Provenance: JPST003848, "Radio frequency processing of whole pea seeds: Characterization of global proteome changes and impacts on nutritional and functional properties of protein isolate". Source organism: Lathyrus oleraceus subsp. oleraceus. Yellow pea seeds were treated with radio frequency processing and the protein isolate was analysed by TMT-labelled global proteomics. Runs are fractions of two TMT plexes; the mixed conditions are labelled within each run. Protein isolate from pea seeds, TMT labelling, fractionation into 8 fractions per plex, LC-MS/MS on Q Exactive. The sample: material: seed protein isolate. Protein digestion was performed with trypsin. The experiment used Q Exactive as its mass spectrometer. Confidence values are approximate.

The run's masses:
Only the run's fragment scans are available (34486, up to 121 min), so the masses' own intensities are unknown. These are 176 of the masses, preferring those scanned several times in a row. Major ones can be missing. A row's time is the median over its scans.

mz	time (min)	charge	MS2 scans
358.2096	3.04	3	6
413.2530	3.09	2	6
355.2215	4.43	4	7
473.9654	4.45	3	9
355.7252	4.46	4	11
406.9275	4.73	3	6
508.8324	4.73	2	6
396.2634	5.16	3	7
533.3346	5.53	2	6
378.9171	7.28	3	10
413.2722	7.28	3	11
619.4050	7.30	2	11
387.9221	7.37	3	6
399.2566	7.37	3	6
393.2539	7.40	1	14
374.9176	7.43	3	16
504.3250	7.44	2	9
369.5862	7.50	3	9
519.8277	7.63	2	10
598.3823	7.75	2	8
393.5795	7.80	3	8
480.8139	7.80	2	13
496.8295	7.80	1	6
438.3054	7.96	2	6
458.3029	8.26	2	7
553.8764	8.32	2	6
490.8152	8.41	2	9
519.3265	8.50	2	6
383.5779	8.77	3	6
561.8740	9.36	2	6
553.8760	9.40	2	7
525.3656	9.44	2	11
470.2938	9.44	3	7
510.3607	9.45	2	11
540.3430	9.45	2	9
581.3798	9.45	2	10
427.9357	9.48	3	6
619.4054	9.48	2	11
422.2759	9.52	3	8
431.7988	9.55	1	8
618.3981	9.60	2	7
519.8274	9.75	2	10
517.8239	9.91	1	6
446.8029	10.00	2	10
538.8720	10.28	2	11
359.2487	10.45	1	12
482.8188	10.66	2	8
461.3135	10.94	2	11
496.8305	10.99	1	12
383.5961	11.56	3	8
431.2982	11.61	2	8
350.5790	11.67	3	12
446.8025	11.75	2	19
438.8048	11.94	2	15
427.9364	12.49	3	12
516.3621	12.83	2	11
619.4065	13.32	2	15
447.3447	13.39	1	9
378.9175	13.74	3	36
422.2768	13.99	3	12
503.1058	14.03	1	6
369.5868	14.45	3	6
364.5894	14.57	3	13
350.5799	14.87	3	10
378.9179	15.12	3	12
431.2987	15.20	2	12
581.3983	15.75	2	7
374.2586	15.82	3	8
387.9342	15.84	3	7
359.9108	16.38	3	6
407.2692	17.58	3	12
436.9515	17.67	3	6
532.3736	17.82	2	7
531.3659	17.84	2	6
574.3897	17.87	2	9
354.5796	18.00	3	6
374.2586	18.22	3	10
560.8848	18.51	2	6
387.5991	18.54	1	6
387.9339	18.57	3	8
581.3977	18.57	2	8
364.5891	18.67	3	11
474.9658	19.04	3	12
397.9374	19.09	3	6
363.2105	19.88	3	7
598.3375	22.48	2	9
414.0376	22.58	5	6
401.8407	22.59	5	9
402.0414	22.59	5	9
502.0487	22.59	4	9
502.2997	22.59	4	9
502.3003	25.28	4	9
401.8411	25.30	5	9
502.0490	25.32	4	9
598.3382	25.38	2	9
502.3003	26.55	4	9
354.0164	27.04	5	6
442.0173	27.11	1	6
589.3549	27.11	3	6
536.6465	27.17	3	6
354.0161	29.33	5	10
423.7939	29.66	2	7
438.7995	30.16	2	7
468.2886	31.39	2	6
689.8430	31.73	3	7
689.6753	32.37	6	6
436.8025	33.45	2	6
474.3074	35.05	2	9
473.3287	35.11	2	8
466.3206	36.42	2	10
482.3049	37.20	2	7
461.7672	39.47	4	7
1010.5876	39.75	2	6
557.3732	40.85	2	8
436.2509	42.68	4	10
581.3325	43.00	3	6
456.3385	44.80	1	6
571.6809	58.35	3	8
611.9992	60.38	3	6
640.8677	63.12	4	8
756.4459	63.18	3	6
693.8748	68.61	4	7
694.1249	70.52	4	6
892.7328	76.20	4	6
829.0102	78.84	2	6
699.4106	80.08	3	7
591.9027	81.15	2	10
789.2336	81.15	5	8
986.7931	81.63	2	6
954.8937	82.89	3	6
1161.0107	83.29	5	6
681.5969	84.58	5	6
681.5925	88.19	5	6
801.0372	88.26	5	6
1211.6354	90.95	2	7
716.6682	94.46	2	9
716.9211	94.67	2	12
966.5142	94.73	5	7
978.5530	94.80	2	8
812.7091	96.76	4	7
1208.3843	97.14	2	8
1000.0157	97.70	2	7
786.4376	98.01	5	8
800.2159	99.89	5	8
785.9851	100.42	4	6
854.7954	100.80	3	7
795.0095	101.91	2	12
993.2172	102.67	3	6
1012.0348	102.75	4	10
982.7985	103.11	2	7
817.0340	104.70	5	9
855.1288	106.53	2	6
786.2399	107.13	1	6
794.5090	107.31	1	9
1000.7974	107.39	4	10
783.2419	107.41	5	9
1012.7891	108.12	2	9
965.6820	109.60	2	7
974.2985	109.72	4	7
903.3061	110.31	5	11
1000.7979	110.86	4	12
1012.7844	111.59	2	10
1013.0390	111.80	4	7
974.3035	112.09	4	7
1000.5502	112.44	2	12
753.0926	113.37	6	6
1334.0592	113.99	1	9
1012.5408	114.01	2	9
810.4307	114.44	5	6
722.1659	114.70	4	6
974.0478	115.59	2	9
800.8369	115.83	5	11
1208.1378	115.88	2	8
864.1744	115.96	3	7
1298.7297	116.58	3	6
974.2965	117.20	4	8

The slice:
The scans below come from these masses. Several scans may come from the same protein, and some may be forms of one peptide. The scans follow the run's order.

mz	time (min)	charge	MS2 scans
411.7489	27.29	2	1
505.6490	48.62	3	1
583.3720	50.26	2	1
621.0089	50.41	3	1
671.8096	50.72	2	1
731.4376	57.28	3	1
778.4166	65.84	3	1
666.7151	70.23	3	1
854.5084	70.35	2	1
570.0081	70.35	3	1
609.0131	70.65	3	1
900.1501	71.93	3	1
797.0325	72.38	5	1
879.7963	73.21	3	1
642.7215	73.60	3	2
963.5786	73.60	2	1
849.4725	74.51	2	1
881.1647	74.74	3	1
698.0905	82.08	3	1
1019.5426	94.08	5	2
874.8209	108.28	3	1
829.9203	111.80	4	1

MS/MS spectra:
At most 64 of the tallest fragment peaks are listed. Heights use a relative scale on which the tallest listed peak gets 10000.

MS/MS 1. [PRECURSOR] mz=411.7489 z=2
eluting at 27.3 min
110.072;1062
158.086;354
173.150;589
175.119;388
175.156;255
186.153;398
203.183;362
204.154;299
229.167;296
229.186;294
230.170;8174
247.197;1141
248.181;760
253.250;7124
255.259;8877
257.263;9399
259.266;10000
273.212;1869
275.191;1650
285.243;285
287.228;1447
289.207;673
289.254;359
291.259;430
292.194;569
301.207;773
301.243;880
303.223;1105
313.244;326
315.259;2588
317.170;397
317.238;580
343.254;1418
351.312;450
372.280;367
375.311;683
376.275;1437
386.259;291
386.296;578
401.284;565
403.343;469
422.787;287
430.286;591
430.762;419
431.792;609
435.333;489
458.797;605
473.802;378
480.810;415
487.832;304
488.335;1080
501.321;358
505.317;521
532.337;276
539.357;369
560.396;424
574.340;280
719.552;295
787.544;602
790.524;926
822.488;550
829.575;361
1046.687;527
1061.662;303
Possible identities: no peptide assigned

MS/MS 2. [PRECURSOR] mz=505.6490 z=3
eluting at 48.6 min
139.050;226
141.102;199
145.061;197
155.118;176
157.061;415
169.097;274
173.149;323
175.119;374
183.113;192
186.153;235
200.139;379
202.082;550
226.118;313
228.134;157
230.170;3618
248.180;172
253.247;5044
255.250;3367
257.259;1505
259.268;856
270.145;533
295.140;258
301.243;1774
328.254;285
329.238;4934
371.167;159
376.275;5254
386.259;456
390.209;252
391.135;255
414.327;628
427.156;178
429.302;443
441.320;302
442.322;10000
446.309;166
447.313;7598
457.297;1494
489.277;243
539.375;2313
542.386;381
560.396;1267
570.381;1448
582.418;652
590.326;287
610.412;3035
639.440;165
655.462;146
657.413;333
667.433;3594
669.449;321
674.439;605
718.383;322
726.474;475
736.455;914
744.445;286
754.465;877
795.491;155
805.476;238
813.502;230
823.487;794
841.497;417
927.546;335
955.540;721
Possible identities:
1. [TMT6plex]-VLPAGSSNLAK[TMT6plex], 0.99
Source protein: a variant or close relative of Small ribosomal subunit protein uS17 (KIW84_041186, A0A9D4X9J8)
Interpreted peaks:
mz,ion
376.28,y1+
447.31,y2+
560.40,y3+
674.44,y4+
329.24,b1+
442.32,b2+
539.38,b3+
610.41,b4+
667.43,b5+
754.47,b6+
841.50,b7+
955.54,b8+
429.30,y2-H2O+
542.39,y3-H2O+
657.41,y4-NH3+
744.45,y5-NH3+
736.46,b6-H2O+
823.49,b7-H2O+
301.24,a1+
414.33,a2+
582.42,a4+
639.44,a5+
726.47,a6+
813.50,a7+
927.55,a8+
141.10,int PA-CO
145.06,int GS
169.10,int PA
200.14,int NL-CO
202.08,int SN
226.12,int PAG
228.13,int NL
230.17,tag ion

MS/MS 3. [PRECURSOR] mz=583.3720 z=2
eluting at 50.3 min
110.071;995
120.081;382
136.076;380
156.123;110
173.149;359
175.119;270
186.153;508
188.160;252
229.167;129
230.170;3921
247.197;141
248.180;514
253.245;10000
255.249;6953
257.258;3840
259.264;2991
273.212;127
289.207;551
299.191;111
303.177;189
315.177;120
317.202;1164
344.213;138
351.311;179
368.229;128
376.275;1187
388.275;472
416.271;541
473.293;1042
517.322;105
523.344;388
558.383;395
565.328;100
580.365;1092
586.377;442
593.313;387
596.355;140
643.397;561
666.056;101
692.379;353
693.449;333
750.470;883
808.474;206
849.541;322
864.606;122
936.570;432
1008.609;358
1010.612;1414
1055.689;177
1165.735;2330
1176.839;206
Possible identities:
1. [TMT6plex]-SVGLGFK[TMT6plex], 0.99
Source protein: Small ribosomal subunit protein uS17 (KIW84_041186, A0A9D4X9J8)
Interpreted peaks:
mz,ion
376.28,y1+
523.34,y2+
580.37,y3+
693.45,y4+
750.47,y5+
849.54,y6+
317.20,b1+
416.27,b2+
473.29,b3+
586.38,b4+
643.40,b5+
289.21,a1+
388.28,a2+
558.38,a4+
1165.74,precursor+
120.08,imm(F)
230.17,tag ion

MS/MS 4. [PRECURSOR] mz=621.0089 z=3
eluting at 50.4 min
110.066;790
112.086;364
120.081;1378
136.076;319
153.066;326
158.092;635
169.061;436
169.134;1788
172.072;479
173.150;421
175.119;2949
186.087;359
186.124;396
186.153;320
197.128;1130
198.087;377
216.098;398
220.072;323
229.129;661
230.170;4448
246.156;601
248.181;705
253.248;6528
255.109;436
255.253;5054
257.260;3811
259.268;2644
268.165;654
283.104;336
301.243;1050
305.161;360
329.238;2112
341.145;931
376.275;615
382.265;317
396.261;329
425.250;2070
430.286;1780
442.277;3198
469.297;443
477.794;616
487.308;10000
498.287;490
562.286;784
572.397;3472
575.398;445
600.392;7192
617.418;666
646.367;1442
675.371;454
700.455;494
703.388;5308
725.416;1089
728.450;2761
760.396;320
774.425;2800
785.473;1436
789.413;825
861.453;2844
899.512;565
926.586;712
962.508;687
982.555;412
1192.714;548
Possible identities:
1. [TMT6plex]-VTGIQGNTSAGGFPVAR, 0.99
Source protein: Eukaryotic translation initiation factor isoform 4G-1 (KIW84_040287, A0A9D4X4U4)
Interpreted peaks:
mz,ion
175.12,y1+
246.16,y2+
442.28,y4+
646.37,y6+
703.39,y7+
774.43,y8+
861.45,y9+
962.51,y10+
329.24,b1+
430.29,b2+
487.31,b3+
600.39,b4+
728.45,b5+
785.47,b6+
899.51,b7+
158.09,y1-NH3+
229.13,y2-NH3+
425.25,y4-NH3+
469.30,b3-H2O+
982.56,b8-H2O+
301.24,a1+
572.40,a4+
700.46,a5+
169.13,int PV-CO
172.07,int GN
186.09,int QG
197.13,int PV
198.09,int NT-H2O
216.10,int NT
268.17,int PVA
112.09,imm(R-NH3)
120.08,imm(F)
230.17,tag ion

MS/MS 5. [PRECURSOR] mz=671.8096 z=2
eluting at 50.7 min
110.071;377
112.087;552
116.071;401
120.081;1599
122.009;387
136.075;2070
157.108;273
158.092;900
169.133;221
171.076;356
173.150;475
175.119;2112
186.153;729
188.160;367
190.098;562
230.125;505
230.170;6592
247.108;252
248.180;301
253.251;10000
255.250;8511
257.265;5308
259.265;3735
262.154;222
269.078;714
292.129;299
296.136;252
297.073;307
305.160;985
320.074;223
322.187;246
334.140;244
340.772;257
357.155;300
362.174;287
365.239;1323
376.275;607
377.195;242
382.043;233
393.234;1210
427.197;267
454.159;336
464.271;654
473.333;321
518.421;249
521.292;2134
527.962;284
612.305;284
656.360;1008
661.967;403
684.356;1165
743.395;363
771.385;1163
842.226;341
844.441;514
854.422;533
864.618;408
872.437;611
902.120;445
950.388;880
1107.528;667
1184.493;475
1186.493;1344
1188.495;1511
Possible identities:
1. [+229.1629]-YAGYSTC[+45.9877]FR, 0.90
Source protein: serine--tRNA ligase (KIW84_064047, A0A9D5AAJ3)
Interpreted peaks:
mz,ion
175.12,y1+
322.19,y2+
950.39,y8+
393.23,b1+
464.27,b2+
521.29,b3+
684.36,b4+
771.39,b5+
872.44,b6+
157.11,y1-H2O+
158.09,y1-NH3+
305.16,y2-NH3+
454.16,y3-NH3+
854.42,b6-H2O+
365.24,a1+
656.36,a4+
743.40,a5+
844.44,a6+
292.13,int AGY
112.09,imm(R-NH3)
120.08,imm(F)
136.08,imm(Y)
230.17,tag ion

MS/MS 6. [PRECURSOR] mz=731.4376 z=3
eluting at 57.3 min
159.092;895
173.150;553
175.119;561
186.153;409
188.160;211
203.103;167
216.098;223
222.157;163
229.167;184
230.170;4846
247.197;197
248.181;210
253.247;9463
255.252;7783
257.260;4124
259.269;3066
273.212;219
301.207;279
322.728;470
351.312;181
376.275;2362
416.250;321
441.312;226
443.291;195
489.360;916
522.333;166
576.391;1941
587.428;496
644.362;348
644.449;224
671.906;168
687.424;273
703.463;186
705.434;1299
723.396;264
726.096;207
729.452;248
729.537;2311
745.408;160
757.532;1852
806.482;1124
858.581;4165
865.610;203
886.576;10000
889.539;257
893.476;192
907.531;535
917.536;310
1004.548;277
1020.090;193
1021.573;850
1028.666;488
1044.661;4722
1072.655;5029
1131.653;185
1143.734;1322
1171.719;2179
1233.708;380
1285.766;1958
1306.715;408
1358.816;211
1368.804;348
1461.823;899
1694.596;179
Possible identities:
1. [TMT6plex]-K[TMT6plex]GLEWVNTTESLK[TMT6plex], 0.99
Source protein: Alpha-dioxygenase PIOX (alphaDOX1, Q5GQ66)
Interpreted peaks:
mz,ion
376.28,y1+
489.36,y2+
576.39,y3+
705.43,y4+
806.48,y5+
907.53,y6+
1021.57,y7+
1306.72,y9+
587.43,b1+
644.45,b2+
322.73,b2++
757.53,b3+
886.58,b4+
1072.66,b5+
1171.72,b6+
1285.77,b7+
687.42,y4-H2O+
1004.55,y7-NH3+
1368.80,b8-H2O+
729.54,a3+
858.58,a4+
1044.66,a5+
1143.73,a6+
203.10,int TT
216.10,int NT
159.09,imm(W)
230.17,tag ion

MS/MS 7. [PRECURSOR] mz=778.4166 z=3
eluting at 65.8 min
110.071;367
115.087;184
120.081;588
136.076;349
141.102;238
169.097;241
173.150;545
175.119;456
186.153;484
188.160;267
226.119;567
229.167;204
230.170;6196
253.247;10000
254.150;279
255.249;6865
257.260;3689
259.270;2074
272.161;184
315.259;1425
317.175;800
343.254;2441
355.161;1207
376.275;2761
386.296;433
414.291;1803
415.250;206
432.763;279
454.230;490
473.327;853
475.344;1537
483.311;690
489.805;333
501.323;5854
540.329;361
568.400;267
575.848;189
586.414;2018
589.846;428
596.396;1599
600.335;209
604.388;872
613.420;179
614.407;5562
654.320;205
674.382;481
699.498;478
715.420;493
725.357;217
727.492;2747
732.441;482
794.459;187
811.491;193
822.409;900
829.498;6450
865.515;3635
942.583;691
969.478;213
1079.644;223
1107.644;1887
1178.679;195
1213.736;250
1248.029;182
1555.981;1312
Possible identities:
1. [TMT6plex]-K[TMT6plex]YDLEAWFPASQTYR, 0.90
Source protein: serine--tRNA ligase (KIW84_064047, A0A9D5AAJ3)
Interpreted peaks:
mz,ion
175.12,y1+
654.32,y5+
725.36,y6+
822.41,y7+
969.48,y8+
865.52,b3+
489.81,b4++
1107.64,b5+
1178.68,b6+
589.85,b6++
1079.64,a5+
120.08,imm(F)
136.08,imm(Y)
230.17,tag ion
Another precursor seems to contribute: [TMT6plex]-LASLIPQEVK[TMT6plex] (2+, m/z 778.50): y1+ 376.28, b2+ 414.29, y2+ 475.34, b3+ 501.32, y3+ 604.39, b4+ 614.41, b5+ 727.49, y4+ 732.44, y5+ 829.50, y6+ 942.58, y9+ 1213.74

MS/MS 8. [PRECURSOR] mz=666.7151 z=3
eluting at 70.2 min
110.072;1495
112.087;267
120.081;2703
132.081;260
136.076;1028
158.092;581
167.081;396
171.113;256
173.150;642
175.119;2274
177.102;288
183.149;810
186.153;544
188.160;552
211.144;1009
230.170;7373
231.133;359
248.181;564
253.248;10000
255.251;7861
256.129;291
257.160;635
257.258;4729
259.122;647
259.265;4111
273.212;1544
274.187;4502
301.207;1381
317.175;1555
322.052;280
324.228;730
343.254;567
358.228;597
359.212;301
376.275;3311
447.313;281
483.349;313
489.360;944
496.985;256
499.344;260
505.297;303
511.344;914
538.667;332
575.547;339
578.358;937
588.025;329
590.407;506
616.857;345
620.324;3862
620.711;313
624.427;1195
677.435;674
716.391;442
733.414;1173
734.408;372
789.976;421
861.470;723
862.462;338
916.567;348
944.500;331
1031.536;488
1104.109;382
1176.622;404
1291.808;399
Possible identities:
1. [TMT6plex]-QFDLQTATWSTLK[TMT6plex] with an M+1 precursor, 0.99
Source protein: Acyl-CoA-binding domain-containing protein 4 (KIW84_030525, A0A9D4XQN8)
Interpreted peaks:
mz,ion
376.28,y1+
489.36,y2+
590.41,y3+
677.44,y4+
358.23,b1+
505.30,b2+
620.32,b3+
733.41,b4+
861.47,b5+
944.50,b6-H2O+
120.08,imm(F)
230.17,tag ion

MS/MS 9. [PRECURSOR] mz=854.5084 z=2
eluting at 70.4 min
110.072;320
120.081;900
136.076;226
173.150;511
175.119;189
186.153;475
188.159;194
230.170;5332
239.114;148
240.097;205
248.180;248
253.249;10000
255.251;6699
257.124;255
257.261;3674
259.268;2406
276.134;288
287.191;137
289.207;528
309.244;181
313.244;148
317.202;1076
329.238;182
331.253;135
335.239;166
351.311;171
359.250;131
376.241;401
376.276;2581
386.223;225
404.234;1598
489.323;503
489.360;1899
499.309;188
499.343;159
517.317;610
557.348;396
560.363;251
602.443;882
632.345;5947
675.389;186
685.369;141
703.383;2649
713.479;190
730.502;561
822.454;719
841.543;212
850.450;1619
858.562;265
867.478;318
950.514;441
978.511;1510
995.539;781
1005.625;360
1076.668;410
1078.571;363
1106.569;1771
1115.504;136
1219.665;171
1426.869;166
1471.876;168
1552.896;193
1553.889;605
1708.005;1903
Possible identities:
1. [TMT6plex]-SSLDAFQQILK[TMT6plex], 0.99
Source protein: ADP/ATP translocase (KIW84_055775, A0A9D5AIV8)
Interpreted peaks:
mz,ion
376.28,y1+
489.36,y2+
602.44,y3+
730.50,y4+
858.56,y5+
1005.63,y6+
1076.67,y7+
317.20,b1+
404.23,b2+
517.32,b3+
632.35,b4+
703.38,b5+
850.45,b6+
978.51,b7+
1106.57,b8+
359.25,y1-NH3+
713.48,y4-NH3+
386.22,b2-H2O+
499.31,b3-H2O+
685.37,b5-H2O+
289.21,a1+
376.24,a2+
489.32,a3+
675.39,a5+
822.45,a6+
950.51,a7+
1078.57,a8+
1708.01,precursor+
257.12,int QQ
276.13,int FQ
120.08,imm(F)
230.17,tag ion

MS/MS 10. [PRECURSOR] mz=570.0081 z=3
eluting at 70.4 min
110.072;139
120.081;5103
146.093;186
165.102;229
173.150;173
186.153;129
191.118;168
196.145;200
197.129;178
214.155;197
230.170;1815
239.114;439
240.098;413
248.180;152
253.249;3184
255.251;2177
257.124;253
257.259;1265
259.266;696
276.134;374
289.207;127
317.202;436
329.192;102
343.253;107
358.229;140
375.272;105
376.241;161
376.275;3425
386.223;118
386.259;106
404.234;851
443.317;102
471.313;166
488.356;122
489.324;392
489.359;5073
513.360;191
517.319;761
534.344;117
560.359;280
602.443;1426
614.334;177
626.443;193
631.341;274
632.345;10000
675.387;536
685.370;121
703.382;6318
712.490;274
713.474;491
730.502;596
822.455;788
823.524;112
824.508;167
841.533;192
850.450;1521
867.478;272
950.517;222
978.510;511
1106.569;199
Same neutral mass as scan 9, in a different charge state and at about the same time. Shared peaks include that scan's b5+, b6+, b7+, b8+, y1+, y2+, y3+ and y4+.
Possible identities:
1. [TMT6plex]-SSLDAFQQILK[TMT6plex], 0.99
Source protein: ADP/ATP translocase (KIW84_055775, A0A9D5AIV8)
Interpreted peaks:
mz,ion
376.28,y1+
489.36,y2+
602.44,y3+
730.50,y4+
317.20,b1+
404.23,b2+
517.32,b3+
632.35,b4+
703.38,b5+
850.45,b6+
978.51,b7+
1106.57,b8+
712.49,y4-H2O+
713.47,y4-NH3+
841.53,y5-NH3+
386.22,b2-H2O+
614.33,b4-H2O+
685.37,b5-H2O+
289.21,a1+
376.24,a2+
489.32,a3+
675.39,a5+
822.46,a6+
950.52,a7+
257.12,int QQ
276.13,int FQ
120.08,imm(F)
230.17,tag ion

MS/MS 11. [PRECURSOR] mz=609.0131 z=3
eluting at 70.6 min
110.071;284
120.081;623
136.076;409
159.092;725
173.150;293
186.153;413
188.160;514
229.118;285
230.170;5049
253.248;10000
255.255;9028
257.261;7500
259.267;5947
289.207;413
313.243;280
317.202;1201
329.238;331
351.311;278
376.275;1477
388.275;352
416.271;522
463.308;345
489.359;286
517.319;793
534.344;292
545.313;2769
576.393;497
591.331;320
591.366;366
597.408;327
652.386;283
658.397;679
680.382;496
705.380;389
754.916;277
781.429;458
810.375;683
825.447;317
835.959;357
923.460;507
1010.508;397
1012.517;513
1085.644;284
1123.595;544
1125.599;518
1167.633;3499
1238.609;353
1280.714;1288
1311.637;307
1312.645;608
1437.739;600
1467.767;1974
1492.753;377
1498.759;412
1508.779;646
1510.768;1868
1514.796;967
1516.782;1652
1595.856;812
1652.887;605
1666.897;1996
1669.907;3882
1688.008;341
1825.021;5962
Possible identities: no confident match

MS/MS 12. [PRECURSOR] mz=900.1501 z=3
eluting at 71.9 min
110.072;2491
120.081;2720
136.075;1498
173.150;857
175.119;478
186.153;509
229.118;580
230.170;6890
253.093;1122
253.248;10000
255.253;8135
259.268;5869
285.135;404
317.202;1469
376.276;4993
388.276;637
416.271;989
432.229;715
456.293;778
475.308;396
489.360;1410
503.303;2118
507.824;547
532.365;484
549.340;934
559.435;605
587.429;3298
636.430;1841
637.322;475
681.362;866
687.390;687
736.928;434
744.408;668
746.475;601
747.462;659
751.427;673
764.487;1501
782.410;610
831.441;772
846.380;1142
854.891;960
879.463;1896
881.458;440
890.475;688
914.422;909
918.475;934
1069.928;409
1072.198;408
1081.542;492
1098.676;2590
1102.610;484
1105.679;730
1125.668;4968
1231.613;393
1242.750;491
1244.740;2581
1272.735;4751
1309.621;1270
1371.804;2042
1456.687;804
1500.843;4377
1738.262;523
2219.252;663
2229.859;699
Possible identities:
1. [TMT6plex]-SVSPSGSSYNNFHDLIQFIK[TMT6plex], 0.99
Source protein: Glycosyltransferase (KIW84_022956, A0A9D5BAL8)
Interpreted peaks:
mz,ion
376.28,y1+
489.36,y2+
636.43,y3+
764.49,y4+
1105.68,y7+
1242.75,y8+
317.20,b1+
416.27,b2+
503.30,b3+
687.39,b5+
744.41,b6+
831.44,b7+
918.48,b8+
1081.54,b9+
1309.62,b11+
1456.69,b12+
854.89,b14++
746.48,y4-H2O+
747.46,y4-NH3+
1371.80,y9-H2O+
846.38,b14-NH3++
388.28,a2+
475.31,a3+
890.48,a8+
110.07,imm(H)
120.08,imm(F)
136.08,imm(Y)
230.17,tag ion

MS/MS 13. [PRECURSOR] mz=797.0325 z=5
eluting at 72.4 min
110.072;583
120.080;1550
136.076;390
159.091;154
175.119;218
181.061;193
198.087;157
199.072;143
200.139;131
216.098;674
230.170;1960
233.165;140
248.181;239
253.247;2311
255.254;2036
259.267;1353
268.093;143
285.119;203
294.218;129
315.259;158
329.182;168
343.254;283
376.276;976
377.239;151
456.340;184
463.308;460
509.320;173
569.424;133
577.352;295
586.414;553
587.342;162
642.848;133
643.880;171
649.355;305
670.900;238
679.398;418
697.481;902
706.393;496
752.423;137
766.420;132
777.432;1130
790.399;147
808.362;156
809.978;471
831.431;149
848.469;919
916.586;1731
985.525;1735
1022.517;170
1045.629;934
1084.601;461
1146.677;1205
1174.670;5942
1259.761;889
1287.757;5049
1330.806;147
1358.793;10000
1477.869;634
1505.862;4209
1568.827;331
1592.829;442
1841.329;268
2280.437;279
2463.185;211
Possible identities:
1. [TMT6plex]-K[TMT6plex]LTDEEIAFISQSATNYTNLAQVHAAENSK[TMT6plex], 0.99
Source protein: Gamma carbonic anhydrase 2 (KIW84_050530, A0A9D4WJY9)
Interpreted peaks:
mz,ion
376.28,y1+
463.31,y2+
577.35,y3+
706.39,y4+
777.43,y5+
848.47,y6+
985.53,y7+
329.18,y7+++
1084.60,y8+
1022.52,y26+++
294.22,b1++
916.59,b4+
1045.63,b5+
1174.67,b6+
1287.76,b7+
1358.79,b8+
1505.86,b9+
809.98,b10++
670.90,b8-H2O++
1146.68,a6+
1259.76,a7+
1330.81,a8+
1477.87,a9+
198.09,int SQ-H2O
216.10,int SQ
110.07,imm(H)
120.08,imm(F)
136.08,imm(Y)
230.17,tag ion

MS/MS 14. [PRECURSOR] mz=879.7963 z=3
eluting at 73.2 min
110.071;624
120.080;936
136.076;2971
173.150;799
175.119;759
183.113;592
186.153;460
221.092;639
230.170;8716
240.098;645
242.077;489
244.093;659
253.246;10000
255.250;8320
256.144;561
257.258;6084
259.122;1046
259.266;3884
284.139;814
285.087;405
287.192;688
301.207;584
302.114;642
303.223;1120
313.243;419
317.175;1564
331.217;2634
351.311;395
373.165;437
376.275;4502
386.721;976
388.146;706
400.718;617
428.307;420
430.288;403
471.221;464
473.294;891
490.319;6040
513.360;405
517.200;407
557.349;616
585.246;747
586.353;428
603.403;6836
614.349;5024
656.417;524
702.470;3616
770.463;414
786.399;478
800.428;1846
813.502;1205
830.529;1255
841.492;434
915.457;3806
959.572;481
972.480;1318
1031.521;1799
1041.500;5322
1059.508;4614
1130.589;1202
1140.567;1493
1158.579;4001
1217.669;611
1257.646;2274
Possible identities:
1. [TMT6plex]-TPWWDGSVVYGSNEQVLNK[TMT6plex], 0.99
Source protein: Alpha-dioxygenase PIOX (alphaDOX1, Q5GQ66)
Interpreted peaks:
mz,ion
376.28,y1+
490.32,y2+
603.40,y3+
702.47,y4+
830.53,y5+
959.57,y6+
1217.67,y9+
331.22,b1+
614.35,b3+
800.43,b4+
915.46,b5+
972.48,b6+
1059.51,b7+
1158.58,b8+
1257.65,b9+
473.29,y2-NH3+
813.50,y5-NH3+
1041.50,b7-H2O+
1140.57,b8-H2O+
303.22,a1+
586.35,a3+
1031.52,a7+
1130.59,a8+
221.09,int YG
244.09,int NE
256.14,int PW-CO
284.14,int PW
302.11,int WD
373.17,int WW
388.15,int GSNE
471.22,int NEQV
585.25,int PWWD
136.08,imm(Y)
230.17,tag ion

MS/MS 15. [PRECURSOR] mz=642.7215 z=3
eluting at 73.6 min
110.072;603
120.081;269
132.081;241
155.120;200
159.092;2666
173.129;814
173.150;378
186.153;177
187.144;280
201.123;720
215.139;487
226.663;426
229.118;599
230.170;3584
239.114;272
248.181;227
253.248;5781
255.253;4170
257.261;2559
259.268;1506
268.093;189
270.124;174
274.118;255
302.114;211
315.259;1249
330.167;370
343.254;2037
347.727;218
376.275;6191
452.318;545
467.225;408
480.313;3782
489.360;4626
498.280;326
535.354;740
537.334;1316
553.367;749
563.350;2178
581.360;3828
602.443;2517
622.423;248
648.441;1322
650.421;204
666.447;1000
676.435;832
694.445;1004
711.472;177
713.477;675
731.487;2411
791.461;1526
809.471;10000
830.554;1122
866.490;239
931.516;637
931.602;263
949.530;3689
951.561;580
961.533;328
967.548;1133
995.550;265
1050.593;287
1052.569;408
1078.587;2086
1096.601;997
Possible identities:
1. [TMT6plex]-IHTIDWTVELLK[TMT6plex], 0.99
Source protein: Alpha-dioxygenase PIOX (alphaDOX1, Q5GQ66)
Interpreted peaks:
mz,ion
376.28,y1+
489.36,y2+
602.44,y3+
731.49,y4+
830.55,y5+
931.60,y6+
343.25,b1+
480.31,b2+
581.36,b3+
694.45,b4+
347.73,b4++
809.47,b5+
995.55,b6+
498.28,b6++
1096.60,b7+
713.48,y4-H2O+
563.35,b3-H2O+
676.44,b4-H2O+
791.46,b5-H2O+
1078.59,b7-H2O+
315.26,a1+
452.32,a2+
553.37,a3+
666.45,a4+
173.13,int TV-CO
187.14,int TI-CO
201.12,int TV
215.14,int TI
229.12,int ID
239.11,int HT
274.12,int DW-CO
302.11,int DW
330.17,int TID
467.23,int HTID
110.07,imm(H)
159.09,imm(W)
230.17,tag ion

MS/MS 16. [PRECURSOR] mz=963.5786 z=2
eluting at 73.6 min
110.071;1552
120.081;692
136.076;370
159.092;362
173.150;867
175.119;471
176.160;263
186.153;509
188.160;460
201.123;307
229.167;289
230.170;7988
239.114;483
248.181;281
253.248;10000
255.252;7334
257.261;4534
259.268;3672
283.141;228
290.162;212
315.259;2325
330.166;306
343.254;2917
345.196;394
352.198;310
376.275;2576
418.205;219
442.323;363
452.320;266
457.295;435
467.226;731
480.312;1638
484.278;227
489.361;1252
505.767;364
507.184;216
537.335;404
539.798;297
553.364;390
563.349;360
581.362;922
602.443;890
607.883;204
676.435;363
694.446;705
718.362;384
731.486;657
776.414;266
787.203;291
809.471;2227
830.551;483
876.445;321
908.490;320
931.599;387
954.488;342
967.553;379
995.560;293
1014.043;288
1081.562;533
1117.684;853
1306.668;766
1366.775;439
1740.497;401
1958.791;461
The same neutral mass as scan 15, at another charge and at about the same time. Shared peaks include scan 15's b5+, b6+, y1+, y2+, y3+, y4+, y5+ and y6+.
Possible identities:
1. [TMT6plex]-IHTIDWTVELLK[TMT6plex], 0.99
Source protein: Alpha-dioxygenase PIOX (alphaDOX1, Q5GQ66)
Interpreted peaks:
mz,ion
376.28,y1+
489.36,y2+
602.44,y3+
731.49,y4+
830.55,y5+
931.60,y6+
1117.68,y7+
343.25,b1+
480.31,b2+
581.36,b3+
694.45,b4+
809.47,b5+
995.56,b6+
457.30,y6-H2O++
563.35,b3-H2O+
676.44,b4-H2O+
539.80,b7-H2O++
315.26,a1+
452.32,a2+
553.36,a3+
967.55,a6+
330.17,int TID
352.20,int HTI
467.23,int HTID
110.07,imm(H)
159.09,imm(W)
230.17,tag ion

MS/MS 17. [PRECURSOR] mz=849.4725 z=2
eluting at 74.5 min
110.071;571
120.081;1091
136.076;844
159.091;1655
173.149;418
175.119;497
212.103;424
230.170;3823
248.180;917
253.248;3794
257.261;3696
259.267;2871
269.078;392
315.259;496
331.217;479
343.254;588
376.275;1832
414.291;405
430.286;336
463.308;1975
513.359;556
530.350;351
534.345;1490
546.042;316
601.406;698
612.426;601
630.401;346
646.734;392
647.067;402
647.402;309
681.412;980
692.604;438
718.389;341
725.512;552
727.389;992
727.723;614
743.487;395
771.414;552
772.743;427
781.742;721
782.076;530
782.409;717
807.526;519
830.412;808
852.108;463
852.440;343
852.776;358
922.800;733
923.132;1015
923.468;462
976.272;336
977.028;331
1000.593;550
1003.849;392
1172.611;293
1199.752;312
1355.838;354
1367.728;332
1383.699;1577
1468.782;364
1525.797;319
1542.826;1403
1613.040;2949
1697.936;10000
Possible identities:
1. [TMT6plex]-TVSLLQEYFNVR, 0.90
Source protein: Eukaryotic translation initiation factor isoform 4G-1 (KIW84_040287, A0A9D4X4U4)
Interpreted peaks:
mz,ion
175.12,y1+
1367.73,y11+
331.22,b1+
430.29,b2+
630.40,b4+
743.49,b5+
1000.59,b7+
1697.94,precursor+
120.08,imm(F)
136.08,imm(Y)
230.17,tag ion

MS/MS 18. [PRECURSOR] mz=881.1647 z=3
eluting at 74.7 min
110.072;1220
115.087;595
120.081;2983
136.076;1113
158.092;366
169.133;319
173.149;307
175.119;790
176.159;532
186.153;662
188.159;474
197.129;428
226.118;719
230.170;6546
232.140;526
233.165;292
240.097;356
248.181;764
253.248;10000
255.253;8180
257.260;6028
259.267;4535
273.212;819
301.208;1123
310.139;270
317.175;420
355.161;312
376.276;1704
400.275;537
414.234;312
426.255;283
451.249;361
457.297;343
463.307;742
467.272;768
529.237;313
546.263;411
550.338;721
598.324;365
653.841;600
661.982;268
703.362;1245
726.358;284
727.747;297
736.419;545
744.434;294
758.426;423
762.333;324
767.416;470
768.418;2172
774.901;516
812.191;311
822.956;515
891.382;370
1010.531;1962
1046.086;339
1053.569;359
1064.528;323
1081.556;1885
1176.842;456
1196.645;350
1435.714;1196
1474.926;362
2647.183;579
Possible identities:
1. [TMT6plex]-AVGMDLEGGK[TMT6plex]VEFLWSSK[TMT6plex] with an M+1 precursor, 0.98
Source protein: tyrosine--tRNA ligase (KIW84_062807, A0A9D4W5Z1)
Interpreted peaks:
mz,ion
376.28,y1+
463.31,y2+
550.34,y3+
736.42,y4+
301.21,b1+
400.28,b2+
457.30,b3+
703.36,b5+
758.43,b11++
822.96,b12++
273.21,a1+
120.08,imm(F)
230.17,tag ion

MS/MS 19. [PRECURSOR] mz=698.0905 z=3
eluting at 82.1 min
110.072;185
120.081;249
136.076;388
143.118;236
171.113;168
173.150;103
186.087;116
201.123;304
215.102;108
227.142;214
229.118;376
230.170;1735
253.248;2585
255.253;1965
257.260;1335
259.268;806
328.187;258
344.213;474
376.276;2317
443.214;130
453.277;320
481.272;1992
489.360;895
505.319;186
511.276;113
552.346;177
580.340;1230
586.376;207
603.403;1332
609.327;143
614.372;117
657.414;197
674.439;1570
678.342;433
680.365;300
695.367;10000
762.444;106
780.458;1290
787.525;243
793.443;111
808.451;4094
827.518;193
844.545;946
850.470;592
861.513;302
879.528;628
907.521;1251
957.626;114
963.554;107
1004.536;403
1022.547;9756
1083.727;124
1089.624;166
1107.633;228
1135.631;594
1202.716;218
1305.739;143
Possible identities:
1. [TMT6plex]-NHVDLVDLLGIANLK[TMT6plex], 0.99
Source protein: serine--tRNA ligase (KIW84_064047, A0A9D5AAJ3)
Interpreted peaks:
mz,ion
376.28,y1+
489.36,y2+
603.40,y3+
674.44,y4+
787.53,y5+
844.55,y6+
957.63,y7+
344.21,b1+
481.27,b2+
580.34,b3+
695.37,b4+
808.45,b5+
907.52,b6+
1022.55,b7+
1135.63,b8+
1305.74,b10+
586.38,y3-NH3+
657.41,y4-NH3+
827.52,y6-NH3+
678.34,b4-NH3+
1004.54,b7-H2O+
793.44,b13-H2O++
453.28,a2+
552.35,a3+
780.46,a5+
879.53,a6+
1107.63,a8+
143.12,int LG-CO
171.11,int LG
186.09,int AN
201.12,int DL-CO
215.10,int VD
229.12,int DL
328.19,int VDL
443.21,int DLVD
110.07,imm(H)
230.17,tag ion

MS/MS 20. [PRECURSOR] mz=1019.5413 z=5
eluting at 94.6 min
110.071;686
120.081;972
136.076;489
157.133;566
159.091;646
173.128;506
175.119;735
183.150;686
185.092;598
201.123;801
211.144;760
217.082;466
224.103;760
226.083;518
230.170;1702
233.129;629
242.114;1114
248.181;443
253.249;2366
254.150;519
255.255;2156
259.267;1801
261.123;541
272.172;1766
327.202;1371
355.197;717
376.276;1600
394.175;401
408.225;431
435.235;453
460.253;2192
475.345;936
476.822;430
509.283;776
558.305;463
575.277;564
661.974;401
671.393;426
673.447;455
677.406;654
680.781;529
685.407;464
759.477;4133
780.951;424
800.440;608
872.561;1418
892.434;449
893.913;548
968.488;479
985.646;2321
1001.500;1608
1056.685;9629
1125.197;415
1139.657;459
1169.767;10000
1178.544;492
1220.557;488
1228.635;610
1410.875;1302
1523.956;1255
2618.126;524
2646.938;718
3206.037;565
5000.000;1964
Possible identities: no confident match

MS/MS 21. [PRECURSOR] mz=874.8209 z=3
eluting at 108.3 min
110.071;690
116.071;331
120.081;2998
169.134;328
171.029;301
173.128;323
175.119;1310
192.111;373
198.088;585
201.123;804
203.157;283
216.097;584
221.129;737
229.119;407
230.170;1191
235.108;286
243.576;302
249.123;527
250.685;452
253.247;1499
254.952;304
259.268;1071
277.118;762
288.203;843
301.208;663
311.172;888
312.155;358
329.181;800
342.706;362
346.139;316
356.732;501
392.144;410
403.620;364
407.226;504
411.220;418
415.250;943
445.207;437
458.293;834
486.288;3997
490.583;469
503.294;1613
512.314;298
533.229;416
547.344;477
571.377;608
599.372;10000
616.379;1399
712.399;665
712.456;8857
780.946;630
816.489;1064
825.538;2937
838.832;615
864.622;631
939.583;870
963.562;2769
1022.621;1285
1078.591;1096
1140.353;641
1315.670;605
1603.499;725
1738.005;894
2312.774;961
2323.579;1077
Possible identities:
1. [TMT6plex]-ANALILNTFEDLDFSILSQIR, 0.99
Source protein: Glycosyltransferase (KIW84_022956, A0A9D5BAL8)
Interpreted peaks:
mz,ion
175.12,y1+
288.20,y2+
503.29,y4+
616.38,y5+
816.49,y7+
963.56,y8+
1078.59,y9+
301.21,b1+
415.25,b2+
486.29,b3+
599.37,b4+
712.46,b5+
825.54,b6+
939.58,b7+
1022.62,b8-H2O+
458.29,a3+
571.38,a4+
173.13,int SI-CO
198.09,int NT-H2O
201.12,int SI
216.10,int NT
221.13,int TF-CO
229.12,int DL
235.11,int FS
249.12,int TF
277.12,int FE
311.17,int LNT-H2O
329.18,int LNT
392.14,int FED
120.08,imm(F)
230.17,tag ion

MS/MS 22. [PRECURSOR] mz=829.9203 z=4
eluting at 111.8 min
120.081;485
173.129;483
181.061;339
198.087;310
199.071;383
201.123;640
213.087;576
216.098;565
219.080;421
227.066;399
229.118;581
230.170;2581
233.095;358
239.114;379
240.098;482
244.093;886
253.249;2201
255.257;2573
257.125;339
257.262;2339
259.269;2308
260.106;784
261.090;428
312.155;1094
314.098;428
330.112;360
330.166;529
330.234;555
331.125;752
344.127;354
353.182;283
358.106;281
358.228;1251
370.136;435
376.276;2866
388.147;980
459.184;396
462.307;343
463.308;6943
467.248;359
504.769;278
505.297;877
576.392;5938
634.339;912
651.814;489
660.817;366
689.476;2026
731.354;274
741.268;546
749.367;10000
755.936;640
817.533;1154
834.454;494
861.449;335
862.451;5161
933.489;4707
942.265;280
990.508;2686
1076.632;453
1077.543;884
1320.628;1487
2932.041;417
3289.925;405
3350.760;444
Possible identities:
1. [TMT6plex]-QFEDLAGSQDMESIVETMMQQLLSK[TMT6plex], 0.99
Source protein: Uncharacterized protein (KIW84_042216, A0A9D5ASS7)
Interpreted peaks:
mz,ion
376.28,y1+
463.31,y2+
576.39,y3+
689.48,y4+
817.53,y5+
1076.63,y7+
358.23,b1+
505.30,b2+
634.34,b3+
749.37,b4+
862.45,b5+
933.49,b6+
990.51,b7+
1077.54,b8+
1320.63,b10+
731.35,b4-H2O+
330.23,a1+
834.45,a5+
173.13,int SI-CO
198.09,int SQ-H2O
201.12,int SI
216.10,int SQ
229.12,int DL
233.10,int TM
244.09,int QD
257.13,int QQ
260.11,int MQ
261.09,int ME
312.16,int ESI-H2O
330.17,int ESI
331.13,int SQD
388.15,int GSQD
120.08,imm(F)
230.17,tag ion

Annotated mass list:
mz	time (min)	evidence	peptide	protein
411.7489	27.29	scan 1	unassigned	-
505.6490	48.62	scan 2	[TMT6plex]-VLPAGSSNLAK[TMT6plex]	a variant or close relative of Small ribosomal subunit protein uS17 (A0A9D4X9J8)
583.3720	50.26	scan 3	[TMT6plex]-SVGLGFK[TMT6plex]	Small ribosomal subunit protein uS17 (A0A9D4X9J8)
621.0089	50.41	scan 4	[TMT6plex]-VTGIQGNTSAGGFPVAR	Eukaryotic translation initiation factor isoform 4G-1 (A0A9D4X4U4)
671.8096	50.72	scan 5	[+229.1629]-YAGYSTC[+45.9877]FR	serine--tRNA ligase (A0A9D5AAJ3)
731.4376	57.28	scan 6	[TMT6plex]-K[TMT6plex]GLEWVNTTESLK[TMT6plex]	alphaDOX1
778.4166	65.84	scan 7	[TMT6plex]-K[TMT6plex]YDLEAWFPASQTYR	serine--tRNA ligase (A0A9D5AAJ3)
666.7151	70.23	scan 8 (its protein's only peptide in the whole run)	[TMT6plex]-QFDLQTATWSTLK[TMT6plex] with an M+1 precursor	Acyl-CoA-binding domain-containing protein 4 (A0A9D4XQN8) (rests on one peptide)
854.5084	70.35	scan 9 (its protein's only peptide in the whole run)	[TMT6plex]-SSLDAFQQILK[TMT6plex]	ADP/ATP translocase (A0A9D5AIV8) (rests on one peptide)
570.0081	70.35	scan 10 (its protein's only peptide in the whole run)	[TMT6plex]-SSLDAFQQILK[TMT6plex]	ADP/ATP translocase (A0A9D5AIV8) (rests on one peptide)
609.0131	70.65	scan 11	unassigned	-
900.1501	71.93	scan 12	[TMT6plex]-SVSPSGSSYNNFHDLIQFIK[TMT6plex]	Glycosyltransferase (A0A9D5BAL8)
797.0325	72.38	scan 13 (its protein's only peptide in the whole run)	[TMT6plex]-K[TMT6plex]LTDEEIAFISQSATNYTNLAQVHAAENSK[TMT6plex]	Gamma carbonic anhydrase 2 (A0A9D4WJY9) (rests on one peptide)
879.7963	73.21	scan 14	[TMT6plex]-TPWWDGSVVYGSNEQVLNK[TMT6plex]	alphaDOX1
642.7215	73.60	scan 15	[TMT6plex]-IHTIDWTVELLK[TMT6plex]	alphaDOX1
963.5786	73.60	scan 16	[TMT6plex]-IHTIDWTVELLK[TMT6plex]	alphaDOX1
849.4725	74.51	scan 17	[TMT6plex]-TVSLLQEYFNVR	Eukaryotic translation initiation factor isoform 4G-1 (A0A9D4X4U4)
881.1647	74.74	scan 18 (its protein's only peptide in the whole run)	[TMT6plex]-AVGMDLEGGK[TMT6plex]VEFLWSSK[TMT6plex] with an M+1 precursor	tyrosine--tRNA ligase (A0A9D4W5Z1) (rests on one peptide)
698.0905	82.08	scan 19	[TMT6plex]-NHVDLVDLLGIANLK[TMT6plex]	serine--tRNA ligase (A0A9D5AAJ3)
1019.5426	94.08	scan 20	unassigned	-
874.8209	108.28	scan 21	[TMT6plex]-ANALILNTFEDLDFSILSQIR	Glycosyltransferase (A0A9D5BAL8)
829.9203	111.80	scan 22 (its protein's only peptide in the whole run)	[TMT6plex]-QFEDLAGSQDMESIVETMMQQLLSK[TMT6plex]	Uncharacterized protein (A0A9D5ASS7) (rests on one peptide)

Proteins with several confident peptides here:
- Scans 2 and 3: 2 peptides of Small ribosomal subunit protein uS17 (KIW84_041186, A0A9D4X9J8) or of its close relatives.
- Scans 4 and 17: 2 peptides of Eukaryotic translation initiation factor isoform 4G-1 (KIW84_040287, A0A9D4X4U4). These scans cover residues 467-483 and 612-623 of its 772 residues.
- Scans 5, 7 and 19: 3 peptides of serine--tRNA ligase (KIW84_064047, A0A9D5AAJ3). These scans cover residues 142-156, 258-266 and 340-354 of its 446 residues.
- Scans 6, 14, 15 and 16: 3 peptides of Alpha-dioxygenase PIOX (alphaDOX1, Q5GQ66). These scans cover residues 221-239, 321-332 and 589-601 of its 643 residues.
- Scans 12 and 21: 2 peptides of Glycosyltransferase (KIW84_022956, A0A9D5BAL8). These scans cover residues 219-239 and 447-466 of its 470 residues.